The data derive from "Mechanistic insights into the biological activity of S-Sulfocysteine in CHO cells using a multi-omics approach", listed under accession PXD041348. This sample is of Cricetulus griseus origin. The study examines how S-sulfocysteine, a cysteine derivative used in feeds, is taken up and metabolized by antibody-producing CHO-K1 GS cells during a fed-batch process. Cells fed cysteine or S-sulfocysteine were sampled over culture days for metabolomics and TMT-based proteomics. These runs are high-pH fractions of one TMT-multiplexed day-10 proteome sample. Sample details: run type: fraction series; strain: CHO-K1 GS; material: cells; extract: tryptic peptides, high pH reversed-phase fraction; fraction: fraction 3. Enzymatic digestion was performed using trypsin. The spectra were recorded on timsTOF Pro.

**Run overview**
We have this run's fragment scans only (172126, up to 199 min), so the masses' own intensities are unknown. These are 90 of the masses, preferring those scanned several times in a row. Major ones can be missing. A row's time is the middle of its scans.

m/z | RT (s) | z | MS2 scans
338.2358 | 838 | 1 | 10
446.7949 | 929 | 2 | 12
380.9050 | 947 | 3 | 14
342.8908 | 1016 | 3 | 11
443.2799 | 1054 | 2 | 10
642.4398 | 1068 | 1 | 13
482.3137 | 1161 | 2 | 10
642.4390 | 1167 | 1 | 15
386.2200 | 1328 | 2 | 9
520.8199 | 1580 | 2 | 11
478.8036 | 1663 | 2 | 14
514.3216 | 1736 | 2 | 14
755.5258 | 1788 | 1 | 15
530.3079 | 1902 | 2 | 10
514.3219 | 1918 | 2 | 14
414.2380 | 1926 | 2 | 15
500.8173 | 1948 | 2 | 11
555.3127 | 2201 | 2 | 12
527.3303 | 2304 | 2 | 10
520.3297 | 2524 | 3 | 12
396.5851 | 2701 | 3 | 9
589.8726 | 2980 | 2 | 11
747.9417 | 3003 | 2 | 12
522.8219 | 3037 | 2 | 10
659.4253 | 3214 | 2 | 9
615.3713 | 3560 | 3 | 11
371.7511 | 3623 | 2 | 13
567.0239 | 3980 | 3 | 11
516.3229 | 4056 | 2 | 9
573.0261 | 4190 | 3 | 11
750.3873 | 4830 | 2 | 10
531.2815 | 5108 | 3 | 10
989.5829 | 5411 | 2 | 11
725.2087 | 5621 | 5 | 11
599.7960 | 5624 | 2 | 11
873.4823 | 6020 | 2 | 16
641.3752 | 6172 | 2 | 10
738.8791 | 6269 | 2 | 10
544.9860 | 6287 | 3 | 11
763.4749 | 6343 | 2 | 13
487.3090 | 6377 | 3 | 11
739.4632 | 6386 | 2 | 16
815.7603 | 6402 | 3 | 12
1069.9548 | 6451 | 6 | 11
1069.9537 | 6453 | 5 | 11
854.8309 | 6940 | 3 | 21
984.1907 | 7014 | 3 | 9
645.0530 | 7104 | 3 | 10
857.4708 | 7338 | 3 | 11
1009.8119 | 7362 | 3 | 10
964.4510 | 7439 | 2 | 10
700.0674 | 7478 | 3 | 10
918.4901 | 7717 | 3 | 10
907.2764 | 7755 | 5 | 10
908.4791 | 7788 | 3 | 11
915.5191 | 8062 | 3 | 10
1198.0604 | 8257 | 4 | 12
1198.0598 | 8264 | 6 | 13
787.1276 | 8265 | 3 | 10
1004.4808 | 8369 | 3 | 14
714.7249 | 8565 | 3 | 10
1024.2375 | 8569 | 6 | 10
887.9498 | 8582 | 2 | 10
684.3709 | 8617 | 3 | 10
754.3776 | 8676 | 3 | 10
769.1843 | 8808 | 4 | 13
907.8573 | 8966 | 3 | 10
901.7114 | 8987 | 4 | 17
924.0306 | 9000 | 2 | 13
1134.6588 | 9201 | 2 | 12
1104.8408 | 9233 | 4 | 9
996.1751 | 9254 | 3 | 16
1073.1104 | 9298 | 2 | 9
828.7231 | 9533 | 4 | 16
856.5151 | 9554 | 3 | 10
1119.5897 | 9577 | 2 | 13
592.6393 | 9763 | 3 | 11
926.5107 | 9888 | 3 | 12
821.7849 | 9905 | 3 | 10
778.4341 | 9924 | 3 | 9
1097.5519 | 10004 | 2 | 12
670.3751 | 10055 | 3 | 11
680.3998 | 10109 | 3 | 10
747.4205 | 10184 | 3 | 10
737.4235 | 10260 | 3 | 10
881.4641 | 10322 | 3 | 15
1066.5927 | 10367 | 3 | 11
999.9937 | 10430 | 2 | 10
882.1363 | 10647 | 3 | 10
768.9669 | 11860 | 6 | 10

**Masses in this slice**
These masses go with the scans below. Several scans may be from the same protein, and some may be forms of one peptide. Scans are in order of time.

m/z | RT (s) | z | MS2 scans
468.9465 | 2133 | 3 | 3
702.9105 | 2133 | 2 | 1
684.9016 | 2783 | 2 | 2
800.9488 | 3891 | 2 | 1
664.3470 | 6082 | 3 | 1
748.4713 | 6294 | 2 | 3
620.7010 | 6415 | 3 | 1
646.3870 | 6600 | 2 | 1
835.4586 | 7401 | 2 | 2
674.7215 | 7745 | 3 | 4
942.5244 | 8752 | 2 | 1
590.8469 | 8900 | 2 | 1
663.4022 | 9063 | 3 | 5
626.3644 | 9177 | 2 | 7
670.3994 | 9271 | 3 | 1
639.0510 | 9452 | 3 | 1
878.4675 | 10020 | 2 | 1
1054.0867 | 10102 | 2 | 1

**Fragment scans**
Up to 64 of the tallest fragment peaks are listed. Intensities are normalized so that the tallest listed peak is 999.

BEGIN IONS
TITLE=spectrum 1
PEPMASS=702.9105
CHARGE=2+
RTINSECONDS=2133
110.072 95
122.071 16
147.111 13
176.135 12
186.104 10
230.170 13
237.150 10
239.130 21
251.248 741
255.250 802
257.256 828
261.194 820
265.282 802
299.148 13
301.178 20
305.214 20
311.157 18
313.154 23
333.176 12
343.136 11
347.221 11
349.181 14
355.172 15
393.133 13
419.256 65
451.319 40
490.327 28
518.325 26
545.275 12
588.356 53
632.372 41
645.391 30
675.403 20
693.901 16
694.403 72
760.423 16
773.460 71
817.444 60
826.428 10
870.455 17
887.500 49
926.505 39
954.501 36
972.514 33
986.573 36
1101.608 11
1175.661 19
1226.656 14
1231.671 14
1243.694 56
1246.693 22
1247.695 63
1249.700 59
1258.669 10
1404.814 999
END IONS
Suggested sequence: [TMTpro]-NVNAGGHK[TMTpro] - 0.90
Marked peaks: {"H immonium": 110.072, "tag ion": 305.214, "b1": 419.256, "y1": 451.319, "a2": 490.327, "b2": 518.325, "b3": 632.372, "y3": 645.391, "p-H2O 2+": 693.901, "p-NH3 2+": 694.403, "b5": 760.423, "y5": 773.460, "b6": 817.444, "y6": 887.500, "a7": 926.505, "b7": 954.501, "y7": 986.573, "p": 1404.814}

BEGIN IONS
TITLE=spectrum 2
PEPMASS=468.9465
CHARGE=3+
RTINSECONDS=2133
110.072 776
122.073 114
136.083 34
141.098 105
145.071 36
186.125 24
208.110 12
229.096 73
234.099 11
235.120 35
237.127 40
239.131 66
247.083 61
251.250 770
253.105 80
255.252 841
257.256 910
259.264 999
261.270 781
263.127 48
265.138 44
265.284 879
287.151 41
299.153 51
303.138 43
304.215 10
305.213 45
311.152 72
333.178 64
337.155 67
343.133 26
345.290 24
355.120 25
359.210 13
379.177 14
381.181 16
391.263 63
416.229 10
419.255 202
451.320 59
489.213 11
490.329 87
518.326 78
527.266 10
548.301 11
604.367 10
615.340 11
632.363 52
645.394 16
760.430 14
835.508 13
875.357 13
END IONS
The same neutral mass as scan 1, in a different charge state and at about the same time. The peaks in common include scan 1's b1, b2, b3, b5, y1 and y3.
Suggested sequence: [TMTpro]-NVNAGGHK[TMTpro] - 0.95
Marked peaks: {"H immonium": 110.072, "tag ion": 305.213, "a1": 391.263, "b1": 419.255, "y1": 451.320, "a2": 490.329, "b2": 518.326, "a3": 604.367, "b3-NH3": 615.340, "b3": 632.363, "y3": 645.394, "b5": 760.430}

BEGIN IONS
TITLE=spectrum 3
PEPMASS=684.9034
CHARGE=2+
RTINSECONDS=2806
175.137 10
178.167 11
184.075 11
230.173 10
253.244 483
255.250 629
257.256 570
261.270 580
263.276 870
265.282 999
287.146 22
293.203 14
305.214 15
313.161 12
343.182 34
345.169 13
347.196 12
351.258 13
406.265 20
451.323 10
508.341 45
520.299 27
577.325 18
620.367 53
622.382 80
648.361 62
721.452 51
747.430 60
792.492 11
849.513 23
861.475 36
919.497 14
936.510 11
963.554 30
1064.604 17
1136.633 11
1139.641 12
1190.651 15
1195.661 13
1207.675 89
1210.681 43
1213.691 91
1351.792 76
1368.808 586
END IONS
Suggested sequence: [TMTpro]-TNGAVNGK[TMTpro] - 0.90
Marked peaks: {"tag ion": 305.214, "b1": 406.265, "y1": 451.323, "y2": 508.341, "b2": 520.299, "b3": 577.325, "a4": 620.367, "y3": 622.382, "b4": 648.361, "y4": 721.452, "b5": 747.430, "y5": 792.492, "y6": 849.513, "b6": 861.475, "y7": 963.554, "p": 1368.808}

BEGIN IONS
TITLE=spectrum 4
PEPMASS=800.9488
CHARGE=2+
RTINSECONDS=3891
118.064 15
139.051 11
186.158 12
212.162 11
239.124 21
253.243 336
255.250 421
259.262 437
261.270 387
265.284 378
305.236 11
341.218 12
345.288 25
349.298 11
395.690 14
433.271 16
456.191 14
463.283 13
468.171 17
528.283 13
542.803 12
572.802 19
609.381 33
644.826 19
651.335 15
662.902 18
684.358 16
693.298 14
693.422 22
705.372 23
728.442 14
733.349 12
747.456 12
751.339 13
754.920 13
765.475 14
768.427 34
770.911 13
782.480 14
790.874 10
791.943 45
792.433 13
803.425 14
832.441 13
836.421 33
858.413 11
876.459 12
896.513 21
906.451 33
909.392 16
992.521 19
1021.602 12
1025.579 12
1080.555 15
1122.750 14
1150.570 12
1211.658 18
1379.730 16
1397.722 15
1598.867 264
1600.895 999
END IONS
Suggested sequence: [TMTpro]-SANQMGVSAK[TMTpro] - 0.90
Marked peaks: {"b2": 463.283, "y3": 609.381, "b4": 705.372, "y5-H2O": 747.456, "y5": 765.475, "p-H2O 2+": 791.943, "p-NH3 2+": 792.433, "b5": 836.421, "y6": 896.513, "b7": 992.521, "b9": 1150.570, "p": 1600.895}

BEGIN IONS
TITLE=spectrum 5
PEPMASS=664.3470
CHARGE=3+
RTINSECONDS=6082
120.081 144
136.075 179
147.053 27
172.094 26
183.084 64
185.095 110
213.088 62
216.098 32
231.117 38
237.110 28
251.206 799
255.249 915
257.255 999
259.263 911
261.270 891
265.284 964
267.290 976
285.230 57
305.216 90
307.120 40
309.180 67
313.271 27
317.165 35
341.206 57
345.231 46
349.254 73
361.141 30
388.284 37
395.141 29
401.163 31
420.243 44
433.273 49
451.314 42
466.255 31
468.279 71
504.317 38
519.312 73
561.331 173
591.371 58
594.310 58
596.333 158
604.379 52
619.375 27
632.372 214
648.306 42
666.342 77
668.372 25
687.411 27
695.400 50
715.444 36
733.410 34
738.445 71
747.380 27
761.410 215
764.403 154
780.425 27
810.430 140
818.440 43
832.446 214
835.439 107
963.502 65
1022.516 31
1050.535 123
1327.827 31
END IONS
Suggested sequence: [TMTpro]-YQVDPDAC[Carbamidomethyl]FS[Dehydrated]AK[TMTpro] - 0.40; anything else - 0.60
Marked peaks: {"F immonium": 120.081, "Y immonium": 136.075, "tag ion": 305.216, "y1": 451.314, "b1": 468.279, "y3": 591.371, "b2": 596.333, "b3": 695.400, "y4": 738.445, "b4": 810.430, "b6": 1022.516}

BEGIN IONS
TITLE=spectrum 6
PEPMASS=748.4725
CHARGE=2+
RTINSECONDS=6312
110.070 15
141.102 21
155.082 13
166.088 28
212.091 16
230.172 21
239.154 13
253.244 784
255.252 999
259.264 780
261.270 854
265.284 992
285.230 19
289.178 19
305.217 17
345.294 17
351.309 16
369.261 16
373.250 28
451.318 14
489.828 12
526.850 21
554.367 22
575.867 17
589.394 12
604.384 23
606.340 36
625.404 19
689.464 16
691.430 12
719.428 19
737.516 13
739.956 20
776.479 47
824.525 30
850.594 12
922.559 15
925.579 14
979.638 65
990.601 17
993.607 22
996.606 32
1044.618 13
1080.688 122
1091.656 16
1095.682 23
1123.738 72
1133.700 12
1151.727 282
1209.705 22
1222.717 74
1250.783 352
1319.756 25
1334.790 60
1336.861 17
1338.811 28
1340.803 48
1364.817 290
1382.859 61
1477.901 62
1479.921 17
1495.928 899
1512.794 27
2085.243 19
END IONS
Suggested sequence: [TMTpro]-K[TMTpro]LETAVNL - 0.99
Marked peaks: {"b1": 737.516, "p-NH3 2+": 739.956, "b2": 850.594, "b3": 979.638, "b4": 1080.688, "b5-H2O": 1133.700, "b5": 1151.727, "b6": 1250.783, "b7": 1364.817, "p": 1495.928}

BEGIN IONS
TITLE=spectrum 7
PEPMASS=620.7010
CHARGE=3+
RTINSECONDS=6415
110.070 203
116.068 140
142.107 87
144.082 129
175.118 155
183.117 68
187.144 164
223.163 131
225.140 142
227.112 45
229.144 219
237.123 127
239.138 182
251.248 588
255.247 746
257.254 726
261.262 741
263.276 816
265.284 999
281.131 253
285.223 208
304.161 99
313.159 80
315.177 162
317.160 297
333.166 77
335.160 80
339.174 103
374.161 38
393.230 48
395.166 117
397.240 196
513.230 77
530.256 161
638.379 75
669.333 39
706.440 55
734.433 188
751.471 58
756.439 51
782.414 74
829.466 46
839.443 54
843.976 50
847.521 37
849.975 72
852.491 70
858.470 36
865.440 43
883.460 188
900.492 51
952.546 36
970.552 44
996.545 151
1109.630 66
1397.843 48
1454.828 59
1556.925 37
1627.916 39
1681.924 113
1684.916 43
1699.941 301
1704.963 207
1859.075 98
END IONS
Suggested sequence: [TMTpro]-TGTGLLLTLRPEER - 0.90
Marked peaks: {"y1": 175.118, "y2": 304.161, "y4-NH3": 513.230, "y4": 530.256, "y5-NH3": 669.333, "a5": 706.440, "b5": 734.433, "y6-NH3": 782.414, "b6": 847.521, "y7-NH3": 883.460, "y7": 900.492, "y8-NH3": 996.545, "y9-NH3": 1109.630, "y13": 1454.828, "b12": 1556.925}

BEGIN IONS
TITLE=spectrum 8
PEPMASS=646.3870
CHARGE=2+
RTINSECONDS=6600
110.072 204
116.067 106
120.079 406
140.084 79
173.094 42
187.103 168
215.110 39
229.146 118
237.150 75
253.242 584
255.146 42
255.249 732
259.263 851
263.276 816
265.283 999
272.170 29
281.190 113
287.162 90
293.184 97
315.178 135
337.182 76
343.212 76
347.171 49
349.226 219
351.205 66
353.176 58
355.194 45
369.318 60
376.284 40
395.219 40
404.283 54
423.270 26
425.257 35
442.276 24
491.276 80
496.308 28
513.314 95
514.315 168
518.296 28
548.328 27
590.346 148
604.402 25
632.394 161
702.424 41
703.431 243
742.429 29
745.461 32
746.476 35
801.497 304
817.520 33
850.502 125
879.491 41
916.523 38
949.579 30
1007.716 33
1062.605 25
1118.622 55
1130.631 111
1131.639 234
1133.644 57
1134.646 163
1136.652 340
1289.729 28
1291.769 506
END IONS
Suggested sequence: [TMTpro]-ADVLFVAPR - 0.99
Marked peaks: {"F immonium": 120.079, "y2-NH3": 255.146, "y2": 272.170, "y3": 343.212, "y4-NH3": 425.257, "y4": 442.276, "b2": 491.276, "b3": 590.346, "y6": 702.424, "b4": 703.431, "y7": 801.497, "b5": 850.502, "y8": 916.523, "b6": 949.579, "p": 1291.769}

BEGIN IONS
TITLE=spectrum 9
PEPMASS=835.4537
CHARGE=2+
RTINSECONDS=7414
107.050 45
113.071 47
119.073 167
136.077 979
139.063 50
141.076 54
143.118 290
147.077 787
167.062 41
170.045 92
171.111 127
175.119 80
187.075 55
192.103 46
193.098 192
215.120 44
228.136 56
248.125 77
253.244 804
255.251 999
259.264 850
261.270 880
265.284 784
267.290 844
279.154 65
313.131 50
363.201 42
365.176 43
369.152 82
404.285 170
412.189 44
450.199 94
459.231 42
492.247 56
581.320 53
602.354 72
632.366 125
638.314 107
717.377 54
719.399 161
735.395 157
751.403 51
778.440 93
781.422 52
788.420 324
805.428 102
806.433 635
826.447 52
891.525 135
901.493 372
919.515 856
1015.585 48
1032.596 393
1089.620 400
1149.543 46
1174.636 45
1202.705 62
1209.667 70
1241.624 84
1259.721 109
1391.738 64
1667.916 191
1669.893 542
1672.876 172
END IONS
Suggested sequence: [TMTpro]-VNNSSLIGLGYTQ - 0.99
Marked peaks: {"Y immonium": 136.077, "y1": 147.077, "int. GLG": 228.136, "y2": 248.125, "b1": 404.285, "y4-H2O": 450.199, "b3": 632.366, "y6": 638.314, "b4": 719.399, "y7": 751.403, "a5": 778.440, "b5-H2O": 788.420, "b5": 806.433, "p-H2O 2+": 826.447, "a6": 891.525, "b6-H2O": 901.493, "b6": 919.515, "b7-NH3": 1015.585, "b7": 1032.596, "b8": 1089.620, "b9": 1202.705, "b10": 1259.721}

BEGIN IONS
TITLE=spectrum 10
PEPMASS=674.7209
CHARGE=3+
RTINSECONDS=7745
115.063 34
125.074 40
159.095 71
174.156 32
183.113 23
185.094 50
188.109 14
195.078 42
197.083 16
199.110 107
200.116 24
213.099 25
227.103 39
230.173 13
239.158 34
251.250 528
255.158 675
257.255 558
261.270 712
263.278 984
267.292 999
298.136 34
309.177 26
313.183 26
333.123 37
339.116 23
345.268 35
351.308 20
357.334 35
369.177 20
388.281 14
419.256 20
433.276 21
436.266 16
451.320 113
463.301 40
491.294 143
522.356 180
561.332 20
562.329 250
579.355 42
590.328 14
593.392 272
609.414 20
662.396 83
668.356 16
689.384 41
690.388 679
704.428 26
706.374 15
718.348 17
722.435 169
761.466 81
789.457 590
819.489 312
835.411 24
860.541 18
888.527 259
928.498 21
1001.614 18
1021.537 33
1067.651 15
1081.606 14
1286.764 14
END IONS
Suggested sequence: [TMTpro]-WAQVVLSDPEAAK[TMTpro] - 0.99
Marked peaks: {"int. PEAA": 369.177, "y1": 451.320, "a1": 463.301, "b1": 491.294, "y2": 522.356, "b2": 562.329, "y3": 593.392, "a3": 662.396, "b3": 690.388, "y4-H2O": 704.428, "y4": 722.435, "a4": 761.466, "b4": 789.457, "y5": 819.489, "b5": 888.527, "b6": 1001.614, "y7": 1021.537}

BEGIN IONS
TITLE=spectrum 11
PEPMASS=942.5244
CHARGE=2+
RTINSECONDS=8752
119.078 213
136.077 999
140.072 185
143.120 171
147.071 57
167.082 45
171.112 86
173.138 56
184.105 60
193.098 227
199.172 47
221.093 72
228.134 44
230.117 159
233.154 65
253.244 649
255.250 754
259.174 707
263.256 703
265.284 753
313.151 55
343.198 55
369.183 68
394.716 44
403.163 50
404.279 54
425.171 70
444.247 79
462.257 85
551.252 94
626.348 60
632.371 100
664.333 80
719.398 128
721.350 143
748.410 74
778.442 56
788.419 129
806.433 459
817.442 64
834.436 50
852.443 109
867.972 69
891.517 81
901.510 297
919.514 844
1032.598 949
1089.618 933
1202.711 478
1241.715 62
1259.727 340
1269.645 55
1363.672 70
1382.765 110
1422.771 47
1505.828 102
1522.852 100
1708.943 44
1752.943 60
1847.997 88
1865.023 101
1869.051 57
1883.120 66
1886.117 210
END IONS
Relative to scan 9, this peptide measures about 214.14 Da heavier. Shared peaks include that scan's b3, b4, b5, b6, b7, b8, b9 and b10. Moved by the same mass: that scan's y2 to 462.257 (y4 here), y6 to 852.443 (y8 here).
Suggested sequence: [TMTpro]-VNNSSLIGLGYTQTL - 0.99
Marked peaks: {"Y immonium": 136.077, "int. IG": 171.112, "int. GY-CO": 193.098, "int. GY": 221.093, "int. GLG": 228.134, "y3-H2O": 343.198, "b1": 404.279, "y4-H2O": 444.247, "y4": 462.257, "b3": 632.371, "y6-H2O": 664.333, "b4": 719.398, "b5-H2O": 788.419, "b5": 806.433, "y8-H2O": 834.436, "y8": 852.443, "a6": 891.517, "b6-H2O": 901.510, "b6": 919.514, "b7": 1032.598, "b8": 1089.618, "b9": 1202.711, "b10-H2O": 1241.715, "b10": 1259.727, "b11": 1422.771, "b12-H2O": 1505.828, "b14": 1752.943}

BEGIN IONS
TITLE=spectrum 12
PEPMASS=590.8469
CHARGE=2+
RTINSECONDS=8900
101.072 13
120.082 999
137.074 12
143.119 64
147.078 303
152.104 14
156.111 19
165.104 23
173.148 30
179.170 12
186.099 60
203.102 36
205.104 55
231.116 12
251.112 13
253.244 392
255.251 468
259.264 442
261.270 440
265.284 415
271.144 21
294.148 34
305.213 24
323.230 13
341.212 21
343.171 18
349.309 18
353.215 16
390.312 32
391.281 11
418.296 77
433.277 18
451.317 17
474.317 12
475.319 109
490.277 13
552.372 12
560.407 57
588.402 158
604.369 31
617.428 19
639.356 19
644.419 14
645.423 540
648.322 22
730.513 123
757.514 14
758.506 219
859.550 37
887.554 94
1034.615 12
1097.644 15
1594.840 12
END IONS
Suggested sequence: [TMTpro]-LGLGLEFQ - 0.99
Marked peaks: {"Q immonium": 101.072, "F immonium": 120.082, "y1": 147.078, "y2": 294.148, "tag ion": 305.213, "b1": 418.296, "b2": 475.319, "a3": 560.407, "b3": 588.402, "a4": 617.428, "b4": 645.423, "a5": 730.513, "b5": 758.506, "a6": 859.550, "b6": 887.554, "b7": 1034.615}

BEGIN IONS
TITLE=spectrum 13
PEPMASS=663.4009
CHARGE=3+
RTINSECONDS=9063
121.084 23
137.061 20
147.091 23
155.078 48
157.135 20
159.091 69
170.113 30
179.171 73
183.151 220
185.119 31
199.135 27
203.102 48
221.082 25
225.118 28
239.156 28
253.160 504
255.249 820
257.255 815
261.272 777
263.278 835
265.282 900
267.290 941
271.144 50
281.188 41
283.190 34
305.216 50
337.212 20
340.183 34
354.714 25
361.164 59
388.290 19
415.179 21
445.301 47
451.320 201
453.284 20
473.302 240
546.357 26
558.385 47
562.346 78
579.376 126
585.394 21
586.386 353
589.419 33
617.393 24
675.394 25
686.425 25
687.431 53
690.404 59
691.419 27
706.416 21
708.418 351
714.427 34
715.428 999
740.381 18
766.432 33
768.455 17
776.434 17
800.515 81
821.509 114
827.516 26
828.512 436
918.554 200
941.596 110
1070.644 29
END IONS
Suggested sequence: [TMTpro]-PALELLEPIEQK[TMTpro] - 0.90
Marked peaks: {"tag ion": 305.216, "int. LEP": 340.183, "y3 2+": 354.714, "y1": 451.320, "b2": 473.302, "y2-NH3": 562.346, "y2": 579.376, "b3": 586.386, "a4": 687.431, "y3-H2O": 690.404, "y3": 708.418, "b4": 715.428, "a5": 800.515, "y4": 821.509, "b5": 828.512, "y5": 918.554, "b6": 941.596, "b7": 1070.644}

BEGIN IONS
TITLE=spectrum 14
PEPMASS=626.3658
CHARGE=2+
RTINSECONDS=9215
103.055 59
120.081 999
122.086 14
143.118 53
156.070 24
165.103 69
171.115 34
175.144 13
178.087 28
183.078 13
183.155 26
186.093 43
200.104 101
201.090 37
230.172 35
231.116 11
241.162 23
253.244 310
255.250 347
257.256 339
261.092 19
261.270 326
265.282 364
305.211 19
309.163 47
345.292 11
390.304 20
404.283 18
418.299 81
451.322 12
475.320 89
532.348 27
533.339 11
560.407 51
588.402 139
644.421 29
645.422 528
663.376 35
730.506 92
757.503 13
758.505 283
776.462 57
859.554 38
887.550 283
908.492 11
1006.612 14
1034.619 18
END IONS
Relative to scan 12, the neutral mass is about 71.04 Da heavier. The peaks in common include scan 12's b1, b2, b3, b4, b5, b6 and b7.
Suggested sequence: [TMTpro]-LGLGLEFQA - 0.98
Marked peaks: {"F immonium": 120.081, "y2-H2O": 200.104, "y2-NH3": 201.090, "tag ion": 305.211, "a1": 390.304, "b1": 418.299, "b2": 475.320, "a3": 560.407, "b3": 588.402, "b4": 645.422, "b5": 758.505, "a6": 859.554, "b6": 887.550, "b7": 1034.619}

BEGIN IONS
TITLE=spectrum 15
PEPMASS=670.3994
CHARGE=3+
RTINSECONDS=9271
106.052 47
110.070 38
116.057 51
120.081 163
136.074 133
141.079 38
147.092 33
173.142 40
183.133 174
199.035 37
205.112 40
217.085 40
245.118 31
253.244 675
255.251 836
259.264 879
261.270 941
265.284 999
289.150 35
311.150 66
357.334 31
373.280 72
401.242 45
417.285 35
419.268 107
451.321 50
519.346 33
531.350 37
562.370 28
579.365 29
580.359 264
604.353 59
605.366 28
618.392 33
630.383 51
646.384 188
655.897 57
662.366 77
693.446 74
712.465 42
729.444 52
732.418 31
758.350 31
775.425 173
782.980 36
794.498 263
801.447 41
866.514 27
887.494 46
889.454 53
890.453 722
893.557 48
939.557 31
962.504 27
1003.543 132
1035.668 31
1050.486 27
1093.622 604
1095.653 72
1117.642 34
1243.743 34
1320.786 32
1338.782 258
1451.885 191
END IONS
Suggested sequence: [TMTpro]-NQVEDLLVTLEK[TMTpro] - 0.99
Marked peaks: {"y1": 451.321, "y2": 580.359, "a3": 618.392, "b3": 646.384, "y3": 693.446, "b4": 775.425, "y4": 794.498, "b5": 890.453, "y5": 893.557, "b6": 1003.543}

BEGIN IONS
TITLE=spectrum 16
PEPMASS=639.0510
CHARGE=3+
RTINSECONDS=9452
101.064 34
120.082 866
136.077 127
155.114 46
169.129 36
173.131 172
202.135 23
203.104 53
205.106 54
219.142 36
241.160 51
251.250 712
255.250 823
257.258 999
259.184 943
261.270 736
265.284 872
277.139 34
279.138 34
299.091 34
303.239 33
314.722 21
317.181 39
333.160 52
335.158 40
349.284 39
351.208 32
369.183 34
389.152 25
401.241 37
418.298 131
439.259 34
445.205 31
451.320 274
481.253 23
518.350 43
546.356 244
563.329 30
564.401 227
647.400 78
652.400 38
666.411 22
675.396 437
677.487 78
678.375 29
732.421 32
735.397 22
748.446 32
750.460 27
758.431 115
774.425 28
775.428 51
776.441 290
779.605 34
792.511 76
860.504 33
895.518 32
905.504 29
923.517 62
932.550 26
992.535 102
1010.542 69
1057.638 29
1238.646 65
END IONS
Suggested sequence: [TMTpro]-LQETFSLDLLK[TMTpro] - 0.99
Marked peaks: {"F immonium": 120.082, "b1": 418.298, "y1": 451.320, "a2": 518.350, "b2": 546.356, "y2": 564.401, "a3": 647.400, "b3": 675.396, "y3": 677.487, "a4": 748.446, "b4-H2O": 758.431, "b4": 776.441, "y4": 792.511, "a5": 895.518, "b5-H2O": 905.504, "b5": 923.517, "b6-H2O": 992.535, "b6": 1010.542, "b8": 1238.646}

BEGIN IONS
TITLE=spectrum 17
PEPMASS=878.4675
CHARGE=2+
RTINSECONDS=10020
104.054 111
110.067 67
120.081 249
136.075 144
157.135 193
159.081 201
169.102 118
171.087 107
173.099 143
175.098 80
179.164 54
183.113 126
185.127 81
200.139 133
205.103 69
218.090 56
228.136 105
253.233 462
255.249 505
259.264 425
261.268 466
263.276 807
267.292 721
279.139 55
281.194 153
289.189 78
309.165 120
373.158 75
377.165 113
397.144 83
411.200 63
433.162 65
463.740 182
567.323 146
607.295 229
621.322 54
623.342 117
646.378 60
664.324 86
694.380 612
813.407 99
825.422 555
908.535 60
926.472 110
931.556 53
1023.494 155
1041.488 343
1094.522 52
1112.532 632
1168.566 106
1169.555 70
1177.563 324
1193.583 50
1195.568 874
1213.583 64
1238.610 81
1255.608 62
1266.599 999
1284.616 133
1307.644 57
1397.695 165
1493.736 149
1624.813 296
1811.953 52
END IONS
Suggested sequence: [TMTpro]-GFGGAMTDATALNIL - 0.99
Marked peaks: {"M immonium": 104.054, "F immonium": 120.081, "int. AL": 185.127, "b4": 623.342, "b5": 694.380, "b6": 825.422, "b7": 926.472, "b8-H2O": 1023.494, "b8": 1041.488, "b9-H2O": 1094.522, "b9": 1112.532, "b10-H2O": 1195.568, "b10": 1213.583, "b11-H2O": 1266.599, "b11": 1284.616, "b12": 1397.695, "b13-H2O": 1493.736, "b14": 1624.813}

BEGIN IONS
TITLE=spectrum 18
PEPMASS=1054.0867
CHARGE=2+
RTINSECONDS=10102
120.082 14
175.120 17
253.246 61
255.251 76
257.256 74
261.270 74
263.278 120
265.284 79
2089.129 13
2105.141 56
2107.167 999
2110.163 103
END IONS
Suggested sequence: [TMTpro]-LENIDSFVELGQVALR - 0.60; anything else - 0.40
Marked peaks: {"F immonium": 120.082, "y1": 175.120, "p": 2107.167}

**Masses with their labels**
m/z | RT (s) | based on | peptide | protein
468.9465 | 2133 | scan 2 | [TMTpro]-NVNAGGHK[TMTpro] | Vdac1
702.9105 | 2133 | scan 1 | [TMTpro]-NVNAGGHK[TMTpro] | Vdac1
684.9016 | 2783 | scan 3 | [TMTpro]-TNGAVNGK[TMTpro] | Gba
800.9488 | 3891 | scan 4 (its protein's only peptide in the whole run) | [TMTpro]-SANQMGVSAK[TMTpro] | Med27 (rests on one peptide)
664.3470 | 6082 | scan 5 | [TMTpro]-YQVDPDAC[Carbamidomethyl]FS[Dehydrated]AK[TMTpro] (only a guess) | Vdac1, if the peptide is right
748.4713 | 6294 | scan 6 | [TMTpro]-K[TMTpro]LETAVNL | Vdac1
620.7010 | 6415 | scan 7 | [TMTpro]-TGTGLLLTLRPEER | Gba
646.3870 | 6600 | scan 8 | [TMTpro]-ADVLFVAPR | Ncstn
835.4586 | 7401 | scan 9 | [TMTpro]-VNNSSLIGLGYTQ | Vdac1
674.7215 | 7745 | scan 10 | [TMTpro]-WAQVVLSDPEAAK[TMTpro] | Gba
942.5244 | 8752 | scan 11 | [TMTpro]-VNNSSLIGLGYTQTL | Vdac1
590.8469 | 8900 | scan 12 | [TMTpro]-LGLGLEFQ | Vdac1
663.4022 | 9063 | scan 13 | [TMTpro]-PALELLEPIEQK[TMTpro] | Gdi2
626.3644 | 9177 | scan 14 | [TMTpro]-LGLGLEFQA | Vdac1
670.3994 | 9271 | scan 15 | [TMTpro]-NQVEDLLVTLEK[TMTpro] | Ncstn
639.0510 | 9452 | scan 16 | [TMTpro]-LQETFSLDLLK[TMTpro] | Large ribosomal subunit protein mL44 (G3IIV5)
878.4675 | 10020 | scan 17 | [TMTpro]-GFGGAMTDATALNIL | Gba
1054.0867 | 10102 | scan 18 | [TMTpro]-LENIDSFVELGQVALR (uncertain) | Ncstn, if the peptide is right

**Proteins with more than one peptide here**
- Scans 1, 2, 6, 9, 11, 12 and 14: 6 peptides of Non-selective voltage-gated ion channel VDAC1 (Vdac1, A0A9J7JQ06). These scans cover residues 280-287, 316-330 and 346-362 of its 362 residues. Scan 5 may belong here too.
- Scans 3, 7, 10 and 17: 4 peptides of Glucosylceramidase (Gba, G3HC47). These scans cover residues 80-93, 99-113, 206-213 and 309-321 of its 515 residues.
- Scans 8 and 15: 2 peptides of Nicastrin (Ncstn, A0A8C2QG42). These scans cover residues 392-403 and 694-702 of its 709 residues. Scan 18 may belong here too.